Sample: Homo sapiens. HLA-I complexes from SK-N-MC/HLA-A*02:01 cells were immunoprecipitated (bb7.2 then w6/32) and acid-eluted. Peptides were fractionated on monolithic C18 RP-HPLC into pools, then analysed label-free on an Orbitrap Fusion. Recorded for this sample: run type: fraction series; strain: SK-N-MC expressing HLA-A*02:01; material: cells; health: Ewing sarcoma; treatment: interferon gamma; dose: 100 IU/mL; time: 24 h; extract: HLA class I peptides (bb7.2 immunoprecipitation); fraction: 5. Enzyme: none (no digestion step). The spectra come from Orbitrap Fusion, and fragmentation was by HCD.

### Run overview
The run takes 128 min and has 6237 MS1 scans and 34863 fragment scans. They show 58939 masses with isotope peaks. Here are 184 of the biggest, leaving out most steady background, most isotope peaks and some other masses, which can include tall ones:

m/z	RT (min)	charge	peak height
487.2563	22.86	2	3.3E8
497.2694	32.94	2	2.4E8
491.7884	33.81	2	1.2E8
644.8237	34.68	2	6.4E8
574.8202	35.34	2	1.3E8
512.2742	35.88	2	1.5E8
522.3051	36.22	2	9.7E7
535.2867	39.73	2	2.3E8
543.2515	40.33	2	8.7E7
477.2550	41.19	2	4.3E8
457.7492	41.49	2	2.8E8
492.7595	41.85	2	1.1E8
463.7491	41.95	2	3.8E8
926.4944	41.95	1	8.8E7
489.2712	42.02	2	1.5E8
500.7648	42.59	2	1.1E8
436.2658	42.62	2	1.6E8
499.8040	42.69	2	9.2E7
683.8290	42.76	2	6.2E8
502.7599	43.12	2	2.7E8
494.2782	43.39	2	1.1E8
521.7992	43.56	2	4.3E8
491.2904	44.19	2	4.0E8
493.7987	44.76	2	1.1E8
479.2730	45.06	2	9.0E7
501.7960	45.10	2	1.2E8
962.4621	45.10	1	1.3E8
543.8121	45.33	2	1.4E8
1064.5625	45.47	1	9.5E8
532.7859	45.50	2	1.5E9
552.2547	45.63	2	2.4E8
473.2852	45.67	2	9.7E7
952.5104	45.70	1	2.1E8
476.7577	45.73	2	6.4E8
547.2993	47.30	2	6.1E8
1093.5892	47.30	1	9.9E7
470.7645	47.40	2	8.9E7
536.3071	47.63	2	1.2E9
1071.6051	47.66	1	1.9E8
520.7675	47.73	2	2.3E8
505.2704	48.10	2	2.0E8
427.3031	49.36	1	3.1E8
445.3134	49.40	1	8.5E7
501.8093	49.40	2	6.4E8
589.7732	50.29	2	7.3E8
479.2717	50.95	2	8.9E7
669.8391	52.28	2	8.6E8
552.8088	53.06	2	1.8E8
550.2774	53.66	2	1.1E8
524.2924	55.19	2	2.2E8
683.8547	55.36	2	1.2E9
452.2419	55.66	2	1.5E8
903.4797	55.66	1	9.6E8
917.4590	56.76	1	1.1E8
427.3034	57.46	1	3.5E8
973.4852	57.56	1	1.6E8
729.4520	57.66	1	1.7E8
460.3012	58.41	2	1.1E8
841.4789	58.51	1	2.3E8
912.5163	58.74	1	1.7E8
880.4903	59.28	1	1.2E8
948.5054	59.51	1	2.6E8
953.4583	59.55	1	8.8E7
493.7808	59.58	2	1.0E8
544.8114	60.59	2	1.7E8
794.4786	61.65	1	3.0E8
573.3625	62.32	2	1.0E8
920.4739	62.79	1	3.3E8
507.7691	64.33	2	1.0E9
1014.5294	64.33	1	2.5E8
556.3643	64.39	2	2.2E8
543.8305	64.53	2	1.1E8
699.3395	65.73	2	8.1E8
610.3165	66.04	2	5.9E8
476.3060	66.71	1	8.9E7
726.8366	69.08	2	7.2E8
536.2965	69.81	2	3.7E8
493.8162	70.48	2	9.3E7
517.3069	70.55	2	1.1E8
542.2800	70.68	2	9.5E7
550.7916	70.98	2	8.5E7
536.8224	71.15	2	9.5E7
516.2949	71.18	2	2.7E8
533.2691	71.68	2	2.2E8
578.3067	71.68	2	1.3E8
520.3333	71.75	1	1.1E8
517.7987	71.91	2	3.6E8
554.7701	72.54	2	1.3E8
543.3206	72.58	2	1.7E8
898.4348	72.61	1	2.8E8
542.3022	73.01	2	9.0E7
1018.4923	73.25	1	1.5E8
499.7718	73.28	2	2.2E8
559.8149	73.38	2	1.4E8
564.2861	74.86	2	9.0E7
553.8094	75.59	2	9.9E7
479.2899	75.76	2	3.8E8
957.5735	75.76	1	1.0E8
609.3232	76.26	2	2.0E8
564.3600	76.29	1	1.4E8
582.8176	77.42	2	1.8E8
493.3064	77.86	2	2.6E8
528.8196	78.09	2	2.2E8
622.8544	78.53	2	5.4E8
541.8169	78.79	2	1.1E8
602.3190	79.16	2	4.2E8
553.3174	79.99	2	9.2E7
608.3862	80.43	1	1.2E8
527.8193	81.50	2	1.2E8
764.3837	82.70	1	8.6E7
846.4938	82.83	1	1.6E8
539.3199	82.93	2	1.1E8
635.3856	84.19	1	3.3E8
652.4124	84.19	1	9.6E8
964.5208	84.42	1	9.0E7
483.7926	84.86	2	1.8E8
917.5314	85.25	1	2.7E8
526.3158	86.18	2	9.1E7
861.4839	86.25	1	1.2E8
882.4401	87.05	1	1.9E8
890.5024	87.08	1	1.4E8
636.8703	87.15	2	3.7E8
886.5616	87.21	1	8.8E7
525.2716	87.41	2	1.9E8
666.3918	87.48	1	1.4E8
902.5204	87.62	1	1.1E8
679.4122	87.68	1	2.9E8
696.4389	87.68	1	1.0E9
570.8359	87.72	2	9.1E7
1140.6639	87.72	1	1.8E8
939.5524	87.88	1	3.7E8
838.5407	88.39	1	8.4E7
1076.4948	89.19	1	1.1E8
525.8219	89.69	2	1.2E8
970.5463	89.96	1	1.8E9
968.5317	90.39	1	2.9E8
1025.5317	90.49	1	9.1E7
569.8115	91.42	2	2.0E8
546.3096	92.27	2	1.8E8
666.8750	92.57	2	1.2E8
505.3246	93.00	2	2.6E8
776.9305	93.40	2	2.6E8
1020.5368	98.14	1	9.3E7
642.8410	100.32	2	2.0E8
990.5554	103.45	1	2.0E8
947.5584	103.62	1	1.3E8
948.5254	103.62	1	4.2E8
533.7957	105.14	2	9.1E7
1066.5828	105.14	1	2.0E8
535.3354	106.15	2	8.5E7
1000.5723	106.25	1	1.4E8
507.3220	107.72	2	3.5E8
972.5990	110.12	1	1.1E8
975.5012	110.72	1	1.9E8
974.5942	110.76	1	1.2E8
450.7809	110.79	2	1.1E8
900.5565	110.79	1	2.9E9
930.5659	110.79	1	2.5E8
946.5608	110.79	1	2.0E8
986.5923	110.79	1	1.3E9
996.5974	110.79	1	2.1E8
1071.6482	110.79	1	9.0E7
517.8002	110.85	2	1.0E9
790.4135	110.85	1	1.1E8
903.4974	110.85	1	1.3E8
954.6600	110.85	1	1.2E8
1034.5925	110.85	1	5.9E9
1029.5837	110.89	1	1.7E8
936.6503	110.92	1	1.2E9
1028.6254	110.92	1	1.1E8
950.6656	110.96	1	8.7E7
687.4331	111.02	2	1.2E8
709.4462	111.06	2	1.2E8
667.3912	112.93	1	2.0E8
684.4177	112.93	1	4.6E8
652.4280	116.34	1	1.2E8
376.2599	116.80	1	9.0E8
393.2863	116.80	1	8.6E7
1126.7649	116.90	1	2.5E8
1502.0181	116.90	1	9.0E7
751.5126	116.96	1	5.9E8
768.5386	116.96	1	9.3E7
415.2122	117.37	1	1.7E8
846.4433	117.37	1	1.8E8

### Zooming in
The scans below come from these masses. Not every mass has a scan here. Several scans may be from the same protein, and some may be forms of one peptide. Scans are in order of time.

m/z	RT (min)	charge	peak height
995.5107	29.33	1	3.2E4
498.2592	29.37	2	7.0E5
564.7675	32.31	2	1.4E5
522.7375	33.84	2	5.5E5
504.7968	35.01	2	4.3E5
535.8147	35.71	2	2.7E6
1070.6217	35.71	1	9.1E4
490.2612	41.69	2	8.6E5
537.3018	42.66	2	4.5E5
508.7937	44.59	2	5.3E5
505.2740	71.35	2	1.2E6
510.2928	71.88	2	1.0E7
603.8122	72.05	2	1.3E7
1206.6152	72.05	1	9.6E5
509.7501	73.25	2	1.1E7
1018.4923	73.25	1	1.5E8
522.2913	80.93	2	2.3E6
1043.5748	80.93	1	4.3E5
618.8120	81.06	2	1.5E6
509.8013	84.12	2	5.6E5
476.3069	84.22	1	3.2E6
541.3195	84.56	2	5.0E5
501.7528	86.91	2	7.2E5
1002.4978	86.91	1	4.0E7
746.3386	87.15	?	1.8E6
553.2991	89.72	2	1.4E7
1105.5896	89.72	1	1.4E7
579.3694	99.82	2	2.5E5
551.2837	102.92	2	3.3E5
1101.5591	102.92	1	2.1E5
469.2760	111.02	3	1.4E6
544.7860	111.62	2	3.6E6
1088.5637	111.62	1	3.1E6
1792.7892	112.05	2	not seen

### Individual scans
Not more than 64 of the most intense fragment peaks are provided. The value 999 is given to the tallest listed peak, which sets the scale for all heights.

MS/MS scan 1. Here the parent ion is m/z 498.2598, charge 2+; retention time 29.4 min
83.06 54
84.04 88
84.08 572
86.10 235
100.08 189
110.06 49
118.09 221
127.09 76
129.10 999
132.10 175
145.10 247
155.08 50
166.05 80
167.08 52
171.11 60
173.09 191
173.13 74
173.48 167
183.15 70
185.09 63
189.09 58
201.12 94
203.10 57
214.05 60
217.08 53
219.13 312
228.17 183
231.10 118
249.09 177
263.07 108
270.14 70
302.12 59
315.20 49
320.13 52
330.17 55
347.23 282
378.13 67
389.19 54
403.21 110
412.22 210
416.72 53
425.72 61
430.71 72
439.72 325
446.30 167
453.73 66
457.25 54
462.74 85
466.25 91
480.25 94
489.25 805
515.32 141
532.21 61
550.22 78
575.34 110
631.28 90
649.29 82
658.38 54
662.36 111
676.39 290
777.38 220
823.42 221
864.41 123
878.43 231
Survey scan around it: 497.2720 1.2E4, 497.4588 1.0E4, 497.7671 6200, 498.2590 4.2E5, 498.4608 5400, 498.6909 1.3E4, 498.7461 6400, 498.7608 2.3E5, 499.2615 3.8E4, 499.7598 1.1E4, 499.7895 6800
Top hit: ATM(ox)TEVKSL
Reliability: 0.99
From: Serine-threonine kinase receptor-associated protein (STRAP, Q9Y3F4)
Ions assigned: 84.04 (immonium E-H2O) | 84.08 (immonium K-NH3) | 86.10 (immonium L/I) | 132.10 (y1) | 145.10 (a2) | 155.08 (b2-H2O) | 173.09 (b2) | 201.12 (y2-H2O) | 203.10 (int. TE-CO) | 219.13 (y2) | 231.10 (int. TE) | 249.09 (int. TM(ox)) | 302.12 (b3-H2O) | 320.13 (b3) | 330.17 (int. TEV) | 347.23 (y3) | 378.13 (int. M(ox)TE) | 389.19 (b7++) | 403.21 (y7-H2O++) | 412.22 (y7++) | 446.30 (y4) | 453.73 (y8-H2O++) | 462.74 (y8++) | 489.25 (precursor-H2O++) | 532.21 (b5-H2O) | 550.22 (b5) | 575.34 (y5) | 631.28 (b6-H2O) | 649.29 (b6) | 658.38 (y6-H2O) | 676.39 (y6) | 777.38 (b7) | 823.42 (y7) | 864.41 (b8)
Likely interfering peptide: KVSTVM(ox)DTV, 2+, precursor 498.26. Ions: 118.09 (y1) | 228.17 (b2) | 315.20 (b3) | 515.32 (b5) | 662.36 (b6) | 878.43 (b8)

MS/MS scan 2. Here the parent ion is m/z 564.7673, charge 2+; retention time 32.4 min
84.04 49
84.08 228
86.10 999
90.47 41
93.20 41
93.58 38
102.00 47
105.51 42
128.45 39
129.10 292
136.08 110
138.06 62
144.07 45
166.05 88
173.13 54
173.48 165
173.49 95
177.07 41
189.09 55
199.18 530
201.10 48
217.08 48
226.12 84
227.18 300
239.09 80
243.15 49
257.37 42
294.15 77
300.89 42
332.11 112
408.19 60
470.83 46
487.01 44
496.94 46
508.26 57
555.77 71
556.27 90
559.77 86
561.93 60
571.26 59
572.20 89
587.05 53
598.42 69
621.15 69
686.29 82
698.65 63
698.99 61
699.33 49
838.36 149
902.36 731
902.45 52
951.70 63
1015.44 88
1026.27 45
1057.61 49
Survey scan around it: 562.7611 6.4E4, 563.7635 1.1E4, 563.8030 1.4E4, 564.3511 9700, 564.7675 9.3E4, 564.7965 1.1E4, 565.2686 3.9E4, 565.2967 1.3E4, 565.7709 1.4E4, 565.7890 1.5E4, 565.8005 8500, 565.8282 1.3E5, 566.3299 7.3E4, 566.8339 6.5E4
Top hit: ILSEDYNKM(ox)
Reliability: 0.99
From: WD repeat and FYVE domain-containing protein 2 (WDFY2, Q96P53)
Ions assigned: 84.04 (immonium E-H2O) | 84.08 (immonium K-NH3) | 86.10 (immonium L/I) | 136.08 (immonium Y) | 166.05 (y1) | 189.09 (int. SE-CO) | 199.18 (a2) | 217.08 (int. SE) | 227.18 (b2) | 243.15 (int. NK) | 294.15 (y2) | 332.11 (int. SED) | 408.19 (y3) | 555.77 (precursor-H2O++) | 556.27 (precursor-H2O++ 13C) | 571.26 (y4) | 686.29 (y5) | 838.36 (y7-CH4SO) | 902.36 (y7) | 1015.44 (y8)

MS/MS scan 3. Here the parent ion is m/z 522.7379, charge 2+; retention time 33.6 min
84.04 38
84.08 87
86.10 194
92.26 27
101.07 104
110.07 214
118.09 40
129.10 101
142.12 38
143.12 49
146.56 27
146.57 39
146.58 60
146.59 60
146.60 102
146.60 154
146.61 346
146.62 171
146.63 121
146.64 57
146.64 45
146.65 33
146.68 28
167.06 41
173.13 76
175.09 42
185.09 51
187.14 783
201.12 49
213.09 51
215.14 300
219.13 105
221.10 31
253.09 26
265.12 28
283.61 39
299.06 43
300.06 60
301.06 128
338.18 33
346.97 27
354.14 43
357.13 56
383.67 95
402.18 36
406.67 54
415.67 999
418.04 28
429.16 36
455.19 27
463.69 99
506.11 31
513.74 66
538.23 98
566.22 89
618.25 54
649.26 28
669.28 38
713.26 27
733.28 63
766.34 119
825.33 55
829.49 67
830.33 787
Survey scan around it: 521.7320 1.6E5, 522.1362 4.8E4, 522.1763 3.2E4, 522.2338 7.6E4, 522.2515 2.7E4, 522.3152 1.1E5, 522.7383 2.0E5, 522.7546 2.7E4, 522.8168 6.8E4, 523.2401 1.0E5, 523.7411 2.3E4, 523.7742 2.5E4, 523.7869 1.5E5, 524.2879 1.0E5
Top hit: TLPDTDHM(ox)V
Reliability: 0.99
From: Zinc finger and BTB domain-containing protein 38 (ZBTB38, Q8NAP3)
Ions assigned: 86.10 (immonium L/I) | 110.07 (immonium H) | 118.09 (y1) | 185.09 (int. PD-CO) | 187.14 (a2) | 201.12 (y2-CH4SO) | 213.09 (int. PD) | 215.14 (b2) | 253.09 (int. DH) | 265.12 (y2) | 338.18 (y3-CH4SO) | 354.14 (int. TDH) | 383.67 (y7-CH4SO++) | 402.18 (y3) | 406.67 (y7-H2O++) | 415.67 (y7++) | 429.16 (int. PDTD) | 455.19 (b8-H2O++) | 513.74 (precursor-H2O++) | 566.22 (int. PDTDH) | 618.25 (y5) | 669.28 (y6-CH4SO) | 713.26 (int. PDTDHM(ox)) | 733.28 (y6) | 766.34 (y7-CH4SO) | 830.33 (y7)

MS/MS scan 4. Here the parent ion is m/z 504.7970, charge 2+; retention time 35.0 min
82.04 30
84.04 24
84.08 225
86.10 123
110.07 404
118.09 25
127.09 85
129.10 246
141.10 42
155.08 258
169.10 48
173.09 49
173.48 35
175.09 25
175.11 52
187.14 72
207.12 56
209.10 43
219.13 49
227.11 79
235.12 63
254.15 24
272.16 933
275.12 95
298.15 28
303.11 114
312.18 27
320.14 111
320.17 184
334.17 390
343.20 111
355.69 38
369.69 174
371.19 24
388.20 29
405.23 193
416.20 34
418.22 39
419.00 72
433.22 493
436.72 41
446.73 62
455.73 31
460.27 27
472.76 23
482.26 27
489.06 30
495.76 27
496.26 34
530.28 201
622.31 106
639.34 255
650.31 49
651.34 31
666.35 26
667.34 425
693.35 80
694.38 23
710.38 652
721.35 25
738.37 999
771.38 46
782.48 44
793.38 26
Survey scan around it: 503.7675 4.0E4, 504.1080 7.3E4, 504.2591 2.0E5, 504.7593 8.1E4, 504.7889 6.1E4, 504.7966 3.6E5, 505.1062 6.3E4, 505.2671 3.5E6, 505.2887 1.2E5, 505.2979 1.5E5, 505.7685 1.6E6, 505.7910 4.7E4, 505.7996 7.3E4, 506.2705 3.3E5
Top hit: KLQEIVAHA
Reliability: 0.85
From: Katanin p80 WD40 repeat-containing subunit B1 (KATNB1, Q9BVA0)
Ions assigned: 84.04 (immonium E-H2O) | 84.08 (immonium K-NH3) | 86.10 (immonium L/I) | 110.07 (immonium H) | 209.10 (y2-H2O) | 227.11 (y2) | 298.15 (y3) | 320.17 (y6++) | 460.27 (b8++) | 482.26 (b4-NH3) | 639.34 (y6) | 782.48 (b7)

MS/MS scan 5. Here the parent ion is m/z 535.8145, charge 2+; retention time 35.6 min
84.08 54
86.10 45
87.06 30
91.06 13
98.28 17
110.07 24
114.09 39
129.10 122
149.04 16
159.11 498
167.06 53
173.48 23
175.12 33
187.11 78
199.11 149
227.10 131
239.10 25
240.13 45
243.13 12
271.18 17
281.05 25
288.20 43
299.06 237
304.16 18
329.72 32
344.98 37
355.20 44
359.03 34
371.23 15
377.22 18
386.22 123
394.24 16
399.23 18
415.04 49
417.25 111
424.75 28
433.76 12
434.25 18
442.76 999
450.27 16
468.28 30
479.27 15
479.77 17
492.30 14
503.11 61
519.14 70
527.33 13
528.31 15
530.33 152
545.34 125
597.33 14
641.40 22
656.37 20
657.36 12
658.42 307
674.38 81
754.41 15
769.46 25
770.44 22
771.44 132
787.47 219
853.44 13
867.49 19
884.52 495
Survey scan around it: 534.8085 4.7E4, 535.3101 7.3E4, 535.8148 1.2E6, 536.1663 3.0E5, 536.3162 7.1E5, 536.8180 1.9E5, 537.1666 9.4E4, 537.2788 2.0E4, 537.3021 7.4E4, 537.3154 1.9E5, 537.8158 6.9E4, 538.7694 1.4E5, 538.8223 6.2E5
Top hit: SVPEKIERI
Reliability: 0.99
From: NEDD4-binding protein 2 (N4BP2, Q86UW6)
Ions assigned: 84.08 (immonium K-NH3) | 86.10 (immonium L/I) | 114.09 (y1-H2O) | 159.11 (a2) | 187.11 (b2) | 199.11 (int. PE-CO) | 227.10 (int. PE) | 243.13 (int. IE) | 271.18 (y2-NH3) | 288.20 (y2) | 329.72 (y5++) | 355.20 (int. PEK) | 371.23 (int. EKI) | 394.24 (y6++) | 417.25 (y3) | 433.76 (y7-H2O++) | 434.25 (y7-NH3++) | 442.76 (y7++) | 468.28 (int. PEKI) | 492.30 (y8++) | 527.33 (int. KIER) | 530.33 (y4) | 597.33 (int. PEKIE) | 641.40 (y5-NH3) | 658.42 (y5) | 769.46 (y6-H2O) | 770.44 (y6-NH3) | 787.47 (y6) | 867.49 (y7-NH3) | 884.52 (y7)

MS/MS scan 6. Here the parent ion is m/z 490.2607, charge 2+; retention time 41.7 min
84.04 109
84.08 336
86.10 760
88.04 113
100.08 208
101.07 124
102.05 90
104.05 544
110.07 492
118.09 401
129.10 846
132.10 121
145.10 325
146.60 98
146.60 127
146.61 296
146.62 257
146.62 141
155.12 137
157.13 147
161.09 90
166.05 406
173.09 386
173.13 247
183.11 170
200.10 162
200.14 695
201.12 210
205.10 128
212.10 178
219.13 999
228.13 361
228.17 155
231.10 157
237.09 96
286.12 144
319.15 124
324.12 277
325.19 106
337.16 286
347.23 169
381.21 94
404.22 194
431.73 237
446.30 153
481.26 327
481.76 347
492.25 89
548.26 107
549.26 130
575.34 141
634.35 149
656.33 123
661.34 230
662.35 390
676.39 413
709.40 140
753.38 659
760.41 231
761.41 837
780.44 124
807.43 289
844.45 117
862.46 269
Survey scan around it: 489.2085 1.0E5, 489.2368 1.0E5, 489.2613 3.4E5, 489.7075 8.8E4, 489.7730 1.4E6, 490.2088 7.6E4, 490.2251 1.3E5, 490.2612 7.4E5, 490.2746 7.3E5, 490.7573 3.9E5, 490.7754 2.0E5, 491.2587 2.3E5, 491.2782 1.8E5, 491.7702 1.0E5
Against scan 1, this peptide measures about 16.00 Da lighter. The peaks in common include scan 1's b2, y1, y2, y3, y4, y5 and y6. Moved by the same mass, divided by the ion's charge: scan 1's y7 to 807.43, y7++ to 404.22.
Top hit: ATMTEVKSL
Reliability: 0.99
From: Serine-threonine kinase receptor-associated protein (STRAP, Q9Y3F4)
Ions assigned: 84.04 (immonium E-H2O) | 84.08 (immonium K-NH3) | 86.10 (immonium L/I) | 102.05 (immonium E) | 104.05 (immonium M) | 132.10 (y1) | 145.10 (a2) | 173.09 (b2) | 201.12 (y2-H2O) | 219.13 (y2) | 286.12 (b3-H2O) | 347.23 (y3) | 404.22 (y7++) | 446.30 (y4) | 575.34 (y5) | 676.39 (y6) | 807.43 (y7)

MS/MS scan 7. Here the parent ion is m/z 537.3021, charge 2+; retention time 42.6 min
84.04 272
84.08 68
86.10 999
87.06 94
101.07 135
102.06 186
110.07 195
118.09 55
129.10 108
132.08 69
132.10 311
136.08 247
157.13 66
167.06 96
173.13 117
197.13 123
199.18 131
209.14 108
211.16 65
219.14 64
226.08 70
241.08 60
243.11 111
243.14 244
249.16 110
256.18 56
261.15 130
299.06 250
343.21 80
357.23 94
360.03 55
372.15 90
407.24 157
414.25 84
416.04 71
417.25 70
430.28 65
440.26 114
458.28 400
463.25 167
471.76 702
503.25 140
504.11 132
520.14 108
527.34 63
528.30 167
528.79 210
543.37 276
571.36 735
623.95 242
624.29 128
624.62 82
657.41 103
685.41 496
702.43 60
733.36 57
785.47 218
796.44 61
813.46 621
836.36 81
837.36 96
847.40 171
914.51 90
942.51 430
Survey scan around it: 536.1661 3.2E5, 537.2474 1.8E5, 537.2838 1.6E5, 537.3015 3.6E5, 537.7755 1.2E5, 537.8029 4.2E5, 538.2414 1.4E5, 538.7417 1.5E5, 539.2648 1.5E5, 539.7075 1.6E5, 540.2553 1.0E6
Top hit: RVTTINQEI
Reliability: 0.99
From: Kinetochore protein Nuf2 (NUF2, Q9BZD4)
Ions assigned: 84.04 (immonium E-H2O) | 86.10 (immonium L/I) | 87.06 (immonium N) | 101.07 (immonium Q) | 102.06 (immonium E) | 132.10 (y1) | 243.11 (int. NQ) | 243.14 (y2-H2O) | 256.18 (b2) | 261.15 (y2) | 343.21 (b6++) | 357.23 (b3) | 372.15 (int. NQE) | 407.24 (b7++) | 430.28 (a4) | 440.26 (b4-H2O) | 458.28 (b4) | 463.25 (b8-NH3++) | 471.76 (b8++) | 503.25 (y4) | 528.30 (precursor-H2O++) | 528.79 (precursor-NH3++) | 543.37 (a5) | 571.36 (b5) | 657.41 (a6) | 685.41 (b6) | 785.47 (a7) | 796.44 (b7-NH3) | 813.46 (b7) | 914.51 (a8) | 942.51 (b8)

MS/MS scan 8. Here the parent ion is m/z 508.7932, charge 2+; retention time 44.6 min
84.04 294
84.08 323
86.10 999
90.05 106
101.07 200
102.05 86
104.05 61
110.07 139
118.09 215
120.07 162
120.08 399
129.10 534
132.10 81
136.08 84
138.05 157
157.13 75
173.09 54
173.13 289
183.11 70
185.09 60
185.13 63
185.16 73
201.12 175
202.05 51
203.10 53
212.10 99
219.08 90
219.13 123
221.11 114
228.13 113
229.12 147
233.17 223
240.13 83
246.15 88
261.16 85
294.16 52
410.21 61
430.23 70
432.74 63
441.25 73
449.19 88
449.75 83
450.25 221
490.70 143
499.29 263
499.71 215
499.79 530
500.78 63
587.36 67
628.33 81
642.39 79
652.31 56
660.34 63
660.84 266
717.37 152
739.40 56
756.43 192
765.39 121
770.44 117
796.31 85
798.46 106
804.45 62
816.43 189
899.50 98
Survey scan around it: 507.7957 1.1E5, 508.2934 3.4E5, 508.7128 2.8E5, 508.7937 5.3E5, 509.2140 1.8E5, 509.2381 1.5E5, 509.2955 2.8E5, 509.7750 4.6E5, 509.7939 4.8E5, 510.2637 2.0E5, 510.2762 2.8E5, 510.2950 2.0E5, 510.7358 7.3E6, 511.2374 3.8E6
Top hit: FLKPTPNTV
Reliability: 0.98
From: Prostaglandin G/H synthase 2 (PTGS2, P35354)
Ions assigned: 84.08 (immonium K-NH3) | 86.10 (immonium L/I) | 118.09 (y1) | 120.08 (immonium F) | 201.12 (y2-H2O) | 219.13 (y2) | 233.17 (a2) | 261.16 (b2) | 410.21 (int. PTPN) | 430.23 (y4) | 441.25 (b8-H2O++) | 450.25 (b8++) | 499.79 (precursor-H2O++) | 587.36 (b5) | 628.33 (y6) | 739.40 (y7-NH3) | 756.43 (y7) | 798.46 (b7) | 899.50 (b8)

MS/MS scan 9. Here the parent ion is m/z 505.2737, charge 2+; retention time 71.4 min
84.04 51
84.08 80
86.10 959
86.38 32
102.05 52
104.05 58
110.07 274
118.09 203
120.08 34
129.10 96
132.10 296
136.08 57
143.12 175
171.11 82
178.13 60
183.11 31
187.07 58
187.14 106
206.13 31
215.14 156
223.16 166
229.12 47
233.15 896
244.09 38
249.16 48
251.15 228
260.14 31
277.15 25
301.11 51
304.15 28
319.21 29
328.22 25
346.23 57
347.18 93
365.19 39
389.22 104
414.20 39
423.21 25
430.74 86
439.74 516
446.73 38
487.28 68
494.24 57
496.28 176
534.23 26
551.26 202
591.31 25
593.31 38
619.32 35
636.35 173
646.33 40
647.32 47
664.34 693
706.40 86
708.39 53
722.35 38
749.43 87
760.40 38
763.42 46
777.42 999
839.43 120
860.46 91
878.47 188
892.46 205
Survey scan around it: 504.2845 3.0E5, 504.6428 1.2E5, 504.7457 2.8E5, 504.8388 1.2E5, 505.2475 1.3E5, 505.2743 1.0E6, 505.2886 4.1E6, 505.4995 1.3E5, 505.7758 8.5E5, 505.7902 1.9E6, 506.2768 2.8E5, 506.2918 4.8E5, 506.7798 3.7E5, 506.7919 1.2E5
Top hit: GLMKYIGEV
Reliability: 0.99
From: Transient receptor potential cation channel subfamily M member 8 (TRPM8, Q7Z2W7)
Ions assigned: 84.04 (immonium E-H2O) | 84.08 (immonium K-NH3) | 86.10 (immonium L/I) | 102.05 (immonium E) | 104.05 (immonium M) | 118.09 (y1) | 136.08 (immonium Y) | 143.12 (a2) | 171.11 (b2) | 229.12 (y2-H2O) | 304.15 (y3) | 423.21 (int. MKY) | 446.73 (b8++) | 593.31 (b5) | 706.40 (b6) | 708.39 (y6) | 763.42 (b7) | 839.43 (y7) | 892.46 (b8)

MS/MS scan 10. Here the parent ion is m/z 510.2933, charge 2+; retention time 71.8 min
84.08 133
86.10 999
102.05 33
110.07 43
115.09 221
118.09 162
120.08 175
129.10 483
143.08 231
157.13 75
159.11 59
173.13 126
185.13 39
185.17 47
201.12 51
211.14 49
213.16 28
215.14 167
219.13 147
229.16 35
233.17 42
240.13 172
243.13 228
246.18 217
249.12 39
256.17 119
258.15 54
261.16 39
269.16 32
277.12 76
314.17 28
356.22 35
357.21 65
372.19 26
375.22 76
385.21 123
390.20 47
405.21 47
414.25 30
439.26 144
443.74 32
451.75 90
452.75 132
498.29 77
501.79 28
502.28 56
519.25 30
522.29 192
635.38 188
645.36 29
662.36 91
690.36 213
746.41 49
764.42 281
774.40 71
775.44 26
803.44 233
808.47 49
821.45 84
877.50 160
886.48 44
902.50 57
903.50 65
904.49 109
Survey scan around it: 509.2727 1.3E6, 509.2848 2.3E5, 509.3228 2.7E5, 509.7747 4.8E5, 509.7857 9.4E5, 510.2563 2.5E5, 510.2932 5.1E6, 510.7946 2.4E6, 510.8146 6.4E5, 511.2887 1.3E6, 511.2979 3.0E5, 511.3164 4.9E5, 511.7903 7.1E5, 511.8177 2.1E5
Top hit: AAIEIFEKV
Reliability: 0.99
From: NEDD4-binding protein 2 (N4BP2, Q86UW6)
Ions assigned: 84.08 (immonium K-NH3) | 86.10 (immonium L/I) | 102.05 (immonium E) | 115.09 (a2) | 118.09 (y1) | 120.08 (immonium F) | 143.08 (b2) | 157.13 (int. AI-CO) | 185.13 (int. AI) | 215.14 (int. IE-CO) | 229.16 (y2-NH3) | 233.17 (int. IF-CO) | 243.13 (int. IE) | 246.18 (y2) | 249.12 (int. FE-CO) | 256.17 (b3) | 261.16 (int. IF) | 277.12 (int. FE) | 314.17 (int. AIE) | 356.22 (int. IEI) | 357.21 (y3-H2O) | 372.19 (int. EIF-H2O) | 375.22 (y3) | 385.21 (b4) | 390.20 (int. EIF) | 405.21 (int. FEK) | 439.26 (y7++) | 451.75 (b8++) | 498.29 (b5) | 519.25 (int. EIFE) | 522.29 (y4) | 635.38 (y5) | 645.36 (b6) | 746.41 (y6-H2O) | 764.42 (y6) | 774.40 (b7) | 877.50 (y7) | 902.50 (b8) | 903.50 (b8 13C)
Likely interfering peptide: SLGRFEITV, 2+, precursor 511.29. Ions: 201.12 (b2) | 219.13 (y2) | 258.15 (b3) | 414.25 (b4) | 690.36 (b6) | 803.44 (b7) | 821.45 (y7) | 904.49 (b8)

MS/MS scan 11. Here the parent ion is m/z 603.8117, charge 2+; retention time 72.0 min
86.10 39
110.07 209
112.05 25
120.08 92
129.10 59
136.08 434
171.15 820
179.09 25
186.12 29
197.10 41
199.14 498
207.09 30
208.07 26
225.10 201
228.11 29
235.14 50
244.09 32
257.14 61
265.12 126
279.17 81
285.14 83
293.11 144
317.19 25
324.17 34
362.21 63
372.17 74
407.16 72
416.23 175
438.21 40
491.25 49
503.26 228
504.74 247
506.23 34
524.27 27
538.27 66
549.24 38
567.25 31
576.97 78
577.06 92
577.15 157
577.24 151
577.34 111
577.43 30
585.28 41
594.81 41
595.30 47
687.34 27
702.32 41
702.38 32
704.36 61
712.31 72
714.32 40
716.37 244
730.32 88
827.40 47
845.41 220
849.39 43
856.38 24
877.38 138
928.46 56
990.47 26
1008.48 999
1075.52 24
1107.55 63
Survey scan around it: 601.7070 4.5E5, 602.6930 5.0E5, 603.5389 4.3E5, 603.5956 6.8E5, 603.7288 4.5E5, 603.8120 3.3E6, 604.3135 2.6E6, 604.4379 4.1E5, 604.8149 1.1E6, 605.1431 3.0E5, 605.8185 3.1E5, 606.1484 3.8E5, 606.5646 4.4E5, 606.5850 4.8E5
Top hit: VVYENVSHFL
Reliability: 0.99
From: Solute carrier family 25 member 32 (SLC25A32, Q9H2D1)
Ions assigned: 86.10 (immonium L/I) | 110.07 (immonium H) | 120.08 (immonium F) | 136.08 (immonium Y) | 171.15 (a2) | 197.10 (int. SH-CO) | 199.14 (b2) | 207.09 (int. SH-H2O) | 225.10 (int. SH) | 244.09 (int. EN) | 257.14 (int. HF-CO) | 265.12 (int. YE-CO) | 279.17 (y2) | 285.14 (int. HF) | 293.11 (int. YE) | 324.17 (int. VSH) | 362.21 (b3) | 372.17 (int. SHF) | 407.16 (int. YEN) | 416.23 (y3) | 438.21 (int. NVSH) | 491.25 (b4) | 503.26 (y4) | 504.74 (y8++) | 506.23 (int. VYEN) | 538.27 (b9++) | 594.81 (precursor-H2O++) | 595.30 (precursor-NH3++) | 687.34 (b6-NH3) | 704.36 (b6) | 716.37 (y6) | 827.40 (y7-H2O) | 845.41 (y7) | 928.46 (b8) | 990.47 (y8-H2O) | 1008.48 (y8) | 1075.52 (b9) | 1107.55 (y9)

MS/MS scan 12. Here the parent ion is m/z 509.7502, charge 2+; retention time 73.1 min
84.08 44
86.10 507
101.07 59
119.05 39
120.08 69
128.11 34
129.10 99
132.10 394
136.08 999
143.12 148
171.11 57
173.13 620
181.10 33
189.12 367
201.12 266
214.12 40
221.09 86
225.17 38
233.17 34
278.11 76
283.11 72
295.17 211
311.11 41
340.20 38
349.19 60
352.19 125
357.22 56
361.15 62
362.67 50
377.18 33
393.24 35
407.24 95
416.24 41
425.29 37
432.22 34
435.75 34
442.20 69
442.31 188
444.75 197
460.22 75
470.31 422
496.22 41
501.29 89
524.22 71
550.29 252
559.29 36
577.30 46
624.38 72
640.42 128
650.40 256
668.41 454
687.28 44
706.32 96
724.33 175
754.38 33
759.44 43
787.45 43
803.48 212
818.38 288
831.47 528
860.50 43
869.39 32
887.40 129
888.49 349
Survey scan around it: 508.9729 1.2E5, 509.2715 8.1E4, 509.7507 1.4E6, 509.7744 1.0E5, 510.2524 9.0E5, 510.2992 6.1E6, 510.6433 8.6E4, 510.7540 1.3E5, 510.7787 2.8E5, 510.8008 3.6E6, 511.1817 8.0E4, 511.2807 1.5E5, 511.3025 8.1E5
Top hit: TVYGGVM(ox)YI
Reliability: 0.99
From: Kelch-like protein 13 (KLHL13, Q9P2N7)
Ions assigned: 86.10 (immonium L/I) | 132.10 (y1) | 136.08 (immonium Y) | 173.13 (a2) | 201.12 (b2) | 214.12 (int. GGV) | 221.09 (int. YG) | 278.11 (int. YGG) | 283.11 (int. M(ox)Y-CO) | 295.17 (y2) | 311.11 (int. M(ox)Y) | 361.15 (int. GGVM(ox)) | 377.18 (int. VYGG) | 442.20 (y3) | 460.22 (b5-H2O) | 559.29 (b6-H2O) | 577.30 (b6) | 706.32 (b7-H2O) | 724.33 (b7) | 754.38 (y7-CH4SO) | 818.38 (y7) | 869.39 (b8-H2O) | 887.40 (b8)

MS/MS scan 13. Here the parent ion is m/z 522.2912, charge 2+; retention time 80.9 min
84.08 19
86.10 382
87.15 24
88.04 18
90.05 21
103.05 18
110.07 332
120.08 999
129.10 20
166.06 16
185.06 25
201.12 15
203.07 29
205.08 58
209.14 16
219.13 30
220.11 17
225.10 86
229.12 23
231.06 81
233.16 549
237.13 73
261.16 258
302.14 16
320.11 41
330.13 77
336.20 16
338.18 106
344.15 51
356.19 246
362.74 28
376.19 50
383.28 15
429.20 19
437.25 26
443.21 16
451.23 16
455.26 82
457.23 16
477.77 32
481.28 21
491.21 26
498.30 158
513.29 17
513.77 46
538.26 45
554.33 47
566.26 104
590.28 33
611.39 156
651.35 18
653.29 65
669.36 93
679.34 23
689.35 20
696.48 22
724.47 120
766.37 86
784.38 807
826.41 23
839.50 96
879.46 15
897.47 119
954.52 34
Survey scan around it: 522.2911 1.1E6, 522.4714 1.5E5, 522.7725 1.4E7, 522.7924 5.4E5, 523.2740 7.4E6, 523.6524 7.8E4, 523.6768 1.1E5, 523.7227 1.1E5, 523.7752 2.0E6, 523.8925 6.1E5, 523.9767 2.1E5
Top hit: RILDLIDDA
Reliability: 0.99
From: Anaphase-promoting complex subunit 13 (ANAPC13, Q9BS18)
Ions assigned: 86.10 (immonium L/I) | 88.04 (immonium D) | 90.05 (y1) | 205.08 (y2) | 320.11 (y3) | 362.74 (b6++) | 383.28 (b3) | 477.77 (b8++) | 481.28 (b4-NH3) | 498.30 (b4) | 513.29 (precursor-H2O++) | 611.39 (b5) | 696.48 (a6) | 724.47 (b6) | 839.50 (b7) | 954.52 (b8)
Likely interfering peptide: FLDDVVHSL, 2+, precursor 522.77. Ions: 219.13 (y2) | 261.16 (b2) | 356.19 (y3) | 376.19 (b3) | 455.26 (y4) | 491.21 (b4) | 554.33 (y5) | 590.28 (b5) | 669.36 (y6) | 689.35 (b6) | 784.38 (y7) | 826.41 (b7) | 897.47 (y8)

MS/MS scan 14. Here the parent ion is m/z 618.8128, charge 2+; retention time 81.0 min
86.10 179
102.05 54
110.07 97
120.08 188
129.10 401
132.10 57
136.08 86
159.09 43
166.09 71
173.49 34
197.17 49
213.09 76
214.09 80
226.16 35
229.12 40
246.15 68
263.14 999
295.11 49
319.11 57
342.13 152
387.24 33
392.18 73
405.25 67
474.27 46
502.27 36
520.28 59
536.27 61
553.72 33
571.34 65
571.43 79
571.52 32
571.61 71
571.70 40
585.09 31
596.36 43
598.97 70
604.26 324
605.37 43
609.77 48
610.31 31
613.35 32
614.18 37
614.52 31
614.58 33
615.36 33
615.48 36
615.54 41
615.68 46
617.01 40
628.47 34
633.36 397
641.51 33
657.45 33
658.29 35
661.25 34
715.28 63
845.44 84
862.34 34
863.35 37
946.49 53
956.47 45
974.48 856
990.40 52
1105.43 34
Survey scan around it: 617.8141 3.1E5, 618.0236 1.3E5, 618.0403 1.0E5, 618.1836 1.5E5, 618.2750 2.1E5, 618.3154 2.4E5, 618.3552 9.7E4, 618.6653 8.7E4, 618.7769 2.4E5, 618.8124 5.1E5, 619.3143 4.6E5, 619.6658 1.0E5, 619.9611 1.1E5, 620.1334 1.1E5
Top hit: KLYDLPDEPF
Reliability: 0.99
From: Ankyrin repeat domain-containing protein 27 (ANKRD27, Q96NW4)
Ions assigned: 86.10 (immonium L/I) | 102.05 (immonium E) | 120.08 (immonium F) | 136.08 (immonium Y) | 166.09 (y1) | 213.09 (int. PD) | 229.12 (int. DL) | 263.14 (y2) | 342.13 (int. PDE) | 387.24 (b3-H2O) | 392.18 (y3) | 405.25 (b3) | 502.27 (b4-H2O) | 520.28 (b4) | 536.27 (b9++) | 604.26 (y5) | 605.37 (a5) | 615.36 (b5-H2O) | 633.36 (b5) | 845.44 (b7) | 946.49 (a8) | 956.47 (b8-H2O) | 974.48 (b8)

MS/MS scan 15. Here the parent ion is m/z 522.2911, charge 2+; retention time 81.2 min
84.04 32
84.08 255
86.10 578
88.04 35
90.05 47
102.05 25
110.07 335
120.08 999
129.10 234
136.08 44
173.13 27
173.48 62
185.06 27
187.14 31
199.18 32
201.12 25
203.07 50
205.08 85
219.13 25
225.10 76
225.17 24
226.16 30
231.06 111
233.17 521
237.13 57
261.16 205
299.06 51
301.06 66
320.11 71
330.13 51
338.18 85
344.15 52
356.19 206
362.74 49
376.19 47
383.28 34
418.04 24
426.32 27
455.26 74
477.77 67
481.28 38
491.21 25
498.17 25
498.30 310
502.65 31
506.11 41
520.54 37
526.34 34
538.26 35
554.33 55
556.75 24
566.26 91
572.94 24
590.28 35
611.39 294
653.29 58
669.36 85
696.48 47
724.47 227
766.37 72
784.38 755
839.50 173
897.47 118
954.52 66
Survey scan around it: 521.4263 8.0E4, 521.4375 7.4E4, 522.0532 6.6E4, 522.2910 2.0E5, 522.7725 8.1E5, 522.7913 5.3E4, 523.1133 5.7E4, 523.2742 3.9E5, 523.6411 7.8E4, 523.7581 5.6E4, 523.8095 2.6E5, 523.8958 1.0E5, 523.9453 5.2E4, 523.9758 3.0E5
Same precursor as scan 13 and at about the same time. Shared peaks include that scan's b6, b6++, b7, b8, b8++, y1, y2 and y3.
Top hit: RILDLIDDA
Reliability: 0.99
From: Anaphase-promoting complex subunit 13 (ANAPC13, Q9BS18)
Ions assigned: 86.10 (immonium L/I) | 88.04 (immonium D) | 90.05 (y1) | 205.08 (y2) | 320.11 (y3) | 344.15 (int. IDD) | 362.74 (b6++) | 383.28 (b3) | 477.77 (b8++) | 481.28 (b4-NH3) | 498.30 (b4) | 611.39 (b5) | 696.48 (a6) | 724.47 (b6) | 839.50 (b7) | 954.52 (b8)
Likely interfering peptide: FLDDVVHSL, 2+, precursor 522.77. Ions: 219.13 (y2) | 261.16 (b2) | 356.19 (y3) | 376.19 (b3) | 455.26 (y4) | 491.21 (b4) | 590.28 (b5) | 669.36 (y6) | 784.38 (y7) | 897.47 (y8)

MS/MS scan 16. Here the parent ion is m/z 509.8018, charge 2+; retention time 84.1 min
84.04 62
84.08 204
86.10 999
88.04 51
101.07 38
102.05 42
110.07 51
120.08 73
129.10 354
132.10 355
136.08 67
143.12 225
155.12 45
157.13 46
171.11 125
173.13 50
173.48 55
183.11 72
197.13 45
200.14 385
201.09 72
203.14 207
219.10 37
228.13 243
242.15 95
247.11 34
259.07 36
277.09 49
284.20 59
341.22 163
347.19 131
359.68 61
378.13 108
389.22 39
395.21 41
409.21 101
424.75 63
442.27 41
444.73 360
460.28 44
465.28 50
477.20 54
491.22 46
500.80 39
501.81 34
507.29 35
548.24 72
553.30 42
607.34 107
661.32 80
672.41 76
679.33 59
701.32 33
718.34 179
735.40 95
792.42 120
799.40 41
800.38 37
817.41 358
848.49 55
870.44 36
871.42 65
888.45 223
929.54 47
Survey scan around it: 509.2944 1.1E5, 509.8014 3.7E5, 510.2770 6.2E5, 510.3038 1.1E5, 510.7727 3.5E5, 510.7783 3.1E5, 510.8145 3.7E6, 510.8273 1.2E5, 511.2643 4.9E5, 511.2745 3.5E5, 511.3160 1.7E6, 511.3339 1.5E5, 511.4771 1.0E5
Top hit: GLLQFIKEA
Reliability: 0.99
From: Exonuclease 1 (EXO1, Q9UQ84)
Ions assigned: 84.04 (immonium E-H2O) | 84.08 (immonium K-NH3) | 86.10 (immonium L/I) | 101.07 (immonium Q) | 102.05 (immonium E) | 120.08 (immonium F) | 143.12 (a2) | 171.11 (b2) | 201.09 (y2-H2O) | 219.10 (y2) | 284.20 (b3) | 347.19 (y3) | 389.22 (int. LQF) | 424.75 (y7++) | 442.27 (y4-H2O) | 460.28 (y4) | 465.28 (b8++) | 500.80 (precursor-H2O++) | 607.34 (y5) | 672.41 (b6) | 735.40 (y6) | 848.49 (y7) | 929.54 (b8)
Likely interfering peptide: NLITEM(ox)VAL, 2+, precursor 510.28. Ions: 132.10 (y1) | 203.14 (y2) | 228.13 (b2) | 341.22 (b3) | 679.33 (y6) | 718.34 (b6) | 792.42 (y7) | 817.41 (b7) | 888.45 (b8)

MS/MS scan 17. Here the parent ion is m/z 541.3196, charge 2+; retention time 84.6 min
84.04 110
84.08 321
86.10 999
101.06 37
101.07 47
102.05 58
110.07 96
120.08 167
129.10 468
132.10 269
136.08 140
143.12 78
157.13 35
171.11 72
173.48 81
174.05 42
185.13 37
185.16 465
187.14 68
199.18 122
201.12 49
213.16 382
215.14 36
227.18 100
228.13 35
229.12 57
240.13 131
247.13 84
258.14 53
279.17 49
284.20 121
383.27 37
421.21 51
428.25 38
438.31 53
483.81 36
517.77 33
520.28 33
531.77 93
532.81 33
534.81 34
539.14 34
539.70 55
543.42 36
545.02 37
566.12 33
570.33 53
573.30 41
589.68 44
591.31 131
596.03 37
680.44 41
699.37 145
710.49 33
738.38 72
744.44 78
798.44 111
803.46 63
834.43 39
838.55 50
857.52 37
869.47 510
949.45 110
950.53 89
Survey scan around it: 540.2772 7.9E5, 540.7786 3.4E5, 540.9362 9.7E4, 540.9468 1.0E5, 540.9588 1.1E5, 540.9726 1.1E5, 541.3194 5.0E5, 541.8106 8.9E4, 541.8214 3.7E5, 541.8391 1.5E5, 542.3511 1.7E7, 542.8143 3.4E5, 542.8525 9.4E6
Top hit: VLAVEKYFL
Reliability: 0.99
From: Lysophosphatidic acid receptor 2 (LPAR2, Q9HBW0)
Ions assigned: 84.04 (immonium E-H2O) | 84.08 (immonium K-NH3) | 86.10 (immonium L/I) | 102.05 (immonium E) | 120.08 (immonium F) | 132.10 (y1) | 136.08 (immonium Y) | 143.12 (int. AV-CO) | 157.13 (int. LA-CO) | 171.11 (int. AV) | 185.13 (int. LA) | 185.16 (a2) | 201.12 (int. VE-CO) | 213.16 (b2) | 229.12 (int. VE) | 240.13 (int. EK-H2O) | 258.14 (int. EK) | 279.17 (y2) | 284.20 (b3) | 383.27 (b4) | 421.21 (int. EKY) | 428.25 (int. AVEK) | 520.28 (int. VEKY) | 570.33 (y4) | 699.37 (y5) | 798.44 (y6) | 803.46 (b7) | 869.47 (y7) | 950.53 (b8)

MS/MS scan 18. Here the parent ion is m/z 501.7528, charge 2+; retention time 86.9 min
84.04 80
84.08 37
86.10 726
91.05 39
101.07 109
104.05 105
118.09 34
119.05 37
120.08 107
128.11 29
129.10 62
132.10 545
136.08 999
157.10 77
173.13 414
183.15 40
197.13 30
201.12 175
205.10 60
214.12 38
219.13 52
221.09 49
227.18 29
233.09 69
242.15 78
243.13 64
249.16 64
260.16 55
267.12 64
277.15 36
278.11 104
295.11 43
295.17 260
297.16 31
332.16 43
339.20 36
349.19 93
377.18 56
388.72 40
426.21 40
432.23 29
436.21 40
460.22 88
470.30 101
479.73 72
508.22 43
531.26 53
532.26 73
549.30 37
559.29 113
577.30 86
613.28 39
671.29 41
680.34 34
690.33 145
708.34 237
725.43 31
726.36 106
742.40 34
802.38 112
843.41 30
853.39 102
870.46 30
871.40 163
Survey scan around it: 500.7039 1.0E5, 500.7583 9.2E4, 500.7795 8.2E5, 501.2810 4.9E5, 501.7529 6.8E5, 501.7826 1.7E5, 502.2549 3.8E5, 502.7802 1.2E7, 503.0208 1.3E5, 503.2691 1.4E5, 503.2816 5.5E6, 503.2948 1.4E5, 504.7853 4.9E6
Compared with scan 12, the neutral mass is about 15.99 Da lighter. Recurring here: that scan's b2, b6, y1 and y2. Moved by the same mass: scan 12's b7 to 708.34, b8 to 871.40, y3 to 426.21, y7 to 802.38.
Top hit: TVYGGVMYI
Reliability: 0.99
From: Kelch-like protein 13 (KLHL13, Q9P2N7)
Ions assigned: 86.10 (immonium L/I) | 104.05 (immonium M) | 129.10 (int. GV-CO) | 132.10 (y1) | 136.08 (immonium Y) | 157.10 (int. GV) | 173.13 (a2) | 201.12 (b2) | 214.12 (int. GGV) | 221.09 (int. YG) | 267.12 (int. MY-CO) | 277.15 (y2-H2O) | 278.11 (int. YGG) | 295.11 (int. MY) | 295.17 (y2) | 377.18 (int. VYGG) | 426.21 (y3) | 460.22 (b5-H2O) | 549.30 (a6) | 559.29 (b6-H2O) | 577.30 (b6) | 680.34 (a7) | 690.33 (b7-H2O) | 708.34 (b7) | 802.38 (y7) | 843.41 (a8) | 853.39 (b8-H2O) | 871.40 (b8)

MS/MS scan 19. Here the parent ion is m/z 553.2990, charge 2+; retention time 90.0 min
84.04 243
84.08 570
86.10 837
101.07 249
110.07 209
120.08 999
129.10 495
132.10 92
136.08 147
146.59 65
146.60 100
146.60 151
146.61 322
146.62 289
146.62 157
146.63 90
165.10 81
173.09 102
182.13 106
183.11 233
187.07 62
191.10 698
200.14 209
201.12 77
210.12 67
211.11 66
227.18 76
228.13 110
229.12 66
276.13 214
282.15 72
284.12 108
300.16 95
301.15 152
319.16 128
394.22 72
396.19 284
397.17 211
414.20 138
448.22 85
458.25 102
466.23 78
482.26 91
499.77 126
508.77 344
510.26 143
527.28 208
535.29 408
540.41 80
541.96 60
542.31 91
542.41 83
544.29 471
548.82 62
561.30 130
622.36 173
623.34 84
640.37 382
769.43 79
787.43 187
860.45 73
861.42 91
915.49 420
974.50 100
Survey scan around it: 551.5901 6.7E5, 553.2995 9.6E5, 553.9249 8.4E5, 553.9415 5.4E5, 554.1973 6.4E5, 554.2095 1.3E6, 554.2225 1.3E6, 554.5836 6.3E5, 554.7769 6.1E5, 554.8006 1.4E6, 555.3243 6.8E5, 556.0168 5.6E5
Top hit: QVADILFQTA
Reliability: 0.99
From: Uridine 5'-monophosphate synthase (UMPS, P11172)
Ions assigned: 84.04 (immonium Q-NH3) | 86.10 (immonium L/I) | 101.07 (a1) | 120.08 (immonium F) | 173.09 (y2-H2O) | 187.07 (int. AD) | 191.10 (y2) | 200.14 (a2) | 201.12 (int. DI-CO) | 210.12 (b2-H2O) | 211.11 (b2-NH3) | 227.18 (int. IL) | 228.13 (b2) | 229.12 (int. DI) | 276.13 (int. FQ) | 282.15 (b3-NH3) | 300.16 (int. ADI) | 301.15 (y3-H2O) | 319.16 (y3) | 396.19 (b4-H2O) | 397.17 (b4-NH3) | 414.20 (b4) | 448.22 (y4-H2O) | 466.23 (y4) | 510.26 (b5-NH3) | 527.28 (b5) | 544.29 (precursor-H2O++) | 561.30 (y5-H2O) | 622.36 (b6-H2O) | 623.34 (b6-NH3) | 640.37 (b6) | 769.43 (b7-H2O) | 787.43 (b7) | 860.45 (y8-H2O) | 915.49 (b8)

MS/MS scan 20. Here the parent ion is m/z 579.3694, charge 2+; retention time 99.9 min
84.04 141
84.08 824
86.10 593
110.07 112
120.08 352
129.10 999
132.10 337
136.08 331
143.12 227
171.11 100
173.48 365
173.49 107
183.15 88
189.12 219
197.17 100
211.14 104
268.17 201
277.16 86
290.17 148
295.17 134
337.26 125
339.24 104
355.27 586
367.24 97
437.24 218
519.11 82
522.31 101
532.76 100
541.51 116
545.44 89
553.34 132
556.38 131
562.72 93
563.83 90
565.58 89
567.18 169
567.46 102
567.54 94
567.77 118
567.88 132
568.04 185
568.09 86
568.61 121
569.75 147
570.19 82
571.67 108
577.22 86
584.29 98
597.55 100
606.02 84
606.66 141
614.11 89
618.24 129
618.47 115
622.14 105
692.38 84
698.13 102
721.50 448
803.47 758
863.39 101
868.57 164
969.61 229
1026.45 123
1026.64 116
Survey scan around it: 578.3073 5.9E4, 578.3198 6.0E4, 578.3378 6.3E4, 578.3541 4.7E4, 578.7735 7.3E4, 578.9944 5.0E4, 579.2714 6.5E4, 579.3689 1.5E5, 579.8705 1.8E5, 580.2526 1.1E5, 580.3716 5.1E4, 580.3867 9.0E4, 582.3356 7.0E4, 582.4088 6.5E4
Top hit: KLIPLGVFTGL
Reliability: 0.99
From: Leucine-rich repeat and immunoglobulin-like domain-containing nogo receptor-interacting protein 1 (LINGO1, Q96FE5)
Ions assigned: 84.08 (immonium K-NH3) | 86.10 (immonium L/I) | 120.08 (immonium F) | 132.10 (y1) | 171.11 (y2-H2O) | 189.12 (y2) | 268.17 (int. PLG) | 290.17 (y3) | 337.26 (b3-H2O) | 355.27 (b3) | 367.24 (int. PLGV) | 437.24 (y4) | 721.50 (b7) | 803.47 (y8) | 868.57 (b8) | 969.61 (b9) | 1026.64 (b10)

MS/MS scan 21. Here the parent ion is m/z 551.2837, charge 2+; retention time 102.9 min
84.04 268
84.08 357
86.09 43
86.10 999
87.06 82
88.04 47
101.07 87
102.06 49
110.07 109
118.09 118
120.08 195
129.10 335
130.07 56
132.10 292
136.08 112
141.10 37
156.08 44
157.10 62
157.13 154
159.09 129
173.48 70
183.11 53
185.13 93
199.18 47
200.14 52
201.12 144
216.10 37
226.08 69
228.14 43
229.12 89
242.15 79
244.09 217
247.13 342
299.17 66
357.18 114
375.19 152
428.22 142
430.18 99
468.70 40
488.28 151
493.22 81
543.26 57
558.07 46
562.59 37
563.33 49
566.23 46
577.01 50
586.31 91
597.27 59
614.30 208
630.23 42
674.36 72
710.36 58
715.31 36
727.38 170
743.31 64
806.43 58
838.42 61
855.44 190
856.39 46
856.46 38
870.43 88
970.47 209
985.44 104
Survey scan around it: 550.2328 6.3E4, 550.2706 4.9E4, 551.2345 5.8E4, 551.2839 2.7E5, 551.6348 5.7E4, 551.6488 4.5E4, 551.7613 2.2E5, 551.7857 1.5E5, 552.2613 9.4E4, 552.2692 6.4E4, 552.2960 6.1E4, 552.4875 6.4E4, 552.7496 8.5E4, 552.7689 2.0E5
Top hit: ALNEWLQDI
Reliability: 0.99
From: Autophagy-related protein 2 homolog A (ATG2A, Q2TAZ0)
Ions assigned: 84.04 (immonium E-H2O) | 86.10 (immonium L/I) | 87.06 (immonium N) | 88.04 (immonium D) | 101.07 (immonium Q) | 102.06 (immonium E) | 132.10 (y1) | 157.13 (a2) | 159.09 (immonium W) | 185.13 (b2) | 200.14 (int. LN-CO) | 216.10 (int. NE-CO) | 226.08 (int. NE-H2O) | 228.14 (int. LN) | 229.12 (y2-H2O) | 242.15 (int. LQ) | 244.09 (int. NE) | 247.13 (y2) | 299.17 (b3) | 357.18 (y3-H2O) | 375.19 (y3) | 428.22 (b4) | 430.18 (int. NEW) | 488.28 (y4) | 543.26 (int. LNEW) | 586.31 (a5) | 597.27 (b5-NH3) | 614.30 (b5) | 674.36 (y5) | 710.36 (b6-NH3) | 727.38 (b6) | 838.42 (b7-NH3) | 855.44 (b7) | 970.47 (b8)

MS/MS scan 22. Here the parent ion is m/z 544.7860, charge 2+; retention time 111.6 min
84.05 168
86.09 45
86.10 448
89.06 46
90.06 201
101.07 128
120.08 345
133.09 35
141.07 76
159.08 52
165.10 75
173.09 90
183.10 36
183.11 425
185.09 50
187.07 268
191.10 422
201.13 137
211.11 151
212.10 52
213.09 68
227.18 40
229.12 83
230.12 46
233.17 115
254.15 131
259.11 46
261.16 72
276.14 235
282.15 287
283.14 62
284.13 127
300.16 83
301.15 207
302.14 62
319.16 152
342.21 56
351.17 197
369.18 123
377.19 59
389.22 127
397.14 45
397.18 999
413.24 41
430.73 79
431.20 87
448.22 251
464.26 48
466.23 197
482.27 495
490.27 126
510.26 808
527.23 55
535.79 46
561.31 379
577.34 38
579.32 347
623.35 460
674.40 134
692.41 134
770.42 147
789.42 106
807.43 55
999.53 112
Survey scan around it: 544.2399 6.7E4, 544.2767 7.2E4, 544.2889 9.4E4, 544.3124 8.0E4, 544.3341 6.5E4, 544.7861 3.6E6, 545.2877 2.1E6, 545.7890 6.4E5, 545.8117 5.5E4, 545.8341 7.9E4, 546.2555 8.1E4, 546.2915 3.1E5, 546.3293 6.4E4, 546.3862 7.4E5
Relative to scan 19, the neutral mass is about 17.03 Da lighter. Recurring here: that scan's y2, y3 and y4. Moved by the same mass: scan 19's b2 to 211.11, b4 to 397.18, b5 to 510.26, b6 to 623.35, b7 to 770.42.
Top hit: (pyro)-QVADILFQTA
Reliability: 0.99
From: Uridine 5'-monophosphate synthase (UMPS, P11172)
Ions assigned: 84.05 (a1) | 86.10 (immonium L/I) | 90.06 (y1) | 101.07 (immonium Q) | 120.08 (immonium F) | 159.08 (int. AD-CO) | 173.09 (y2-H2O) | 183.11 (a2) | 187.07 (int. AD) | 191.10 (y2) | 201.13 (int. DI-CO) | 211.11 (b2) | 212.10 (int. QT-H2O) | 227.18 (int. IL) | 229.12 (int. DI) | 230.12 (int. QT) | 233.17 (int. LF-CO) | 254.15 (a3) | 261.16 (int. LF) | 276.14 (int. FQ) | 282.15 (b3) | 300.16 (int. ADI) | 301.15 (y3-H2O) | 302.14 (y3-NH3) | 319.16 (y3) | 342.21 (int. DIL) | 369.18 (a4) | 377.19 (int. FQT) | 389.22 (int. LFQ) | 397.18 (b4) | 413.24 (int. ADIL) | 448.22 (y4-H2O) | 466.23 (y4) | 482.27 (a5) | 490.27 (int. LFQT) | 510.26 (b5) | 535.79 (precursor-H2O++) | 561.31 (y5-H2O) | 579.32 (y5) | 623.35 (b6) | 674.40 (y6-H2O) | 692.41 (y6) | 770.42 (b7) | 789.42 (y7-H2O) | 807.43 (y7) | 999.53 (b9)

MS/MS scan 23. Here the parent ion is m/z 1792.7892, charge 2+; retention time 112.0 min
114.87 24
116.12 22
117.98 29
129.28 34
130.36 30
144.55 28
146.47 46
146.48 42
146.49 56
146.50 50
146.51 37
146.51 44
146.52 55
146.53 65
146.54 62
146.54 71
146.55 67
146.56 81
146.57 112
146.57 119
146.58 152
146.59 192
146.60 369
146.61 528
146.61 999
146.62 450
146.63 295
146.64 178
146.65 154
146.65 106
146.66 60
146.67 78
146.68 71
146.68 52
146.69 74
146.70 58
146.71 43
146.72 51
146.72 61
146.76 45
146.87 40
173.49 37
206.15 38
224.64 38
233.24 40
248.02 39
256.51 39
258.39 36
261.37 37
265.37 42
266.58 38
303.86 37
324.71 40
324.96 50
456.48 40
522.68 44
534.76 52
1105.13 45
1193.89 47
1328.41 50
Top hit: not identified

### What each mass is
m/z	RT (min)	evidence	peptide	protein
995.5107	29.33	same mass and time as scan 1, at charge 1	ATM(ox)TEVKSL	STRAP
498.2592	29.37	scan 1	ATM(ox)TEVKSL	STRAP
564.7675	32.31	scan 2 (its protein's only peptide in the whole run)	ILSEDYNKM(ox)	WDFY2 (rests on one peptide)
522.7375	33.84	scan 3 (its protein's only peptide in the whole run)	TLPDTDHM(ox)V	ZBTB38 (rests on one peptide)
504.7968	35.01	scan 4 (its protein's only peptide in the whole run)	KLQEIVAHA	KATNB1 (rests on one peptide)
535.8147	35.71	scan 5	SVPEKIERI	N4BP2
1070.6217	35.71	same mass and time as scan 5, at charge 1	SVPEKIERI	N4BP2
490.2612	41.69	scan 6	ATMTEVKSL	STRAP
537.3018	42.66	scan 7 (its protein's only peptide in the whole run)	RVTTINQEI	NUF2 (rests on one peptide)
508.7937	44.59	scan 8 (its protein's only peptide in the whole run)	FLKPTPNTV	PTGS2 (rests on one peptide)
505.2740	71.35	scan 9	GLMKYIGEV	TRPM8
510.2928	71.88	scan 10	AAIEIFEKV	N4BP2
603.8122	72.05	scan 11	VVYENVSHFL	SLC25A32
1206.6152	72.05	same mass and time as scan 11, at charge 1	VVYENVSHFL	SLC25A32
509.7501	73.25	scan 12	TVYGGVM(ox)YI	KLHL13
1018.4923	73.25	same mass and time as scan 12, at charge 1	TVYGGVM(ox)YI	KLHL13
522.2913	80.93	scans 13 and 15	RILDLIDDA	ANAPC13
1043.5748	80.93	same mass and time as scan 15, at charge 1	RILDLIDDA	ANAPC13
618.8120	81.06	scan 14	KLYDLPDEPF	ANKRD27
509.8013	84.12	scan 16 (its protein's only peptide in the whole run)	GLLQFIKEA	EXO1 (rests on one peptide)
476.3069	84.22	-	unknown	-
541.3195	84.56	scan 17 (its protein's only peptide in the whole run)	VLAVEKYFL	LPAR2 (rests on one peptide)
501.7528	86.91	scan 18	TVYGGVMYI	KLHL13
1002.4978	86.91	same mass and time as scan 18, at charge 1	TVYGGVMYI	KLHL13
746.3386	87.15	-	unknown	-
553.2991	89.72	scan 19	QVADILFQTA	UMPS
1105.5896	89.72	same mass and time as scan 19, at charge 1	QVADILFQTA	UMPS
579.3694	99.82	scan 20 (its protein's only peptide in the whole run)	KLIPLGVFTGL	LINGO1 (rests on one peptide)
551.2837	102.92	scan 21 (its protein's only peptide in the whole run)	ALNEWLQDI	ATG2A (rests on one peptide)
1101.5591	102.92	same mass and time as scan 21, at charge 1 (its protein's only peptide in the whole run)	ALNEWLQDI	ATG2A (rests on one peptide)
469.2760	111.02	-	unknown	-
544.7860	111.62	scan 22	(pyro)-QVADILFQTA	UMPS
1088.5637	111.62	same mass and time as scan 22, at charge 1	(pyro)-QVADILFQTA	UMPS
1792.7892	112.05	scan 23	unknown	-

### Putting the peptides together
- Scans 5 and 10: 2 peptides of NEDD4-binding protein 2 (N4BP2, Q86UW6). These scans cover residues 586-594 and 1673-1681 of its 1770 residues.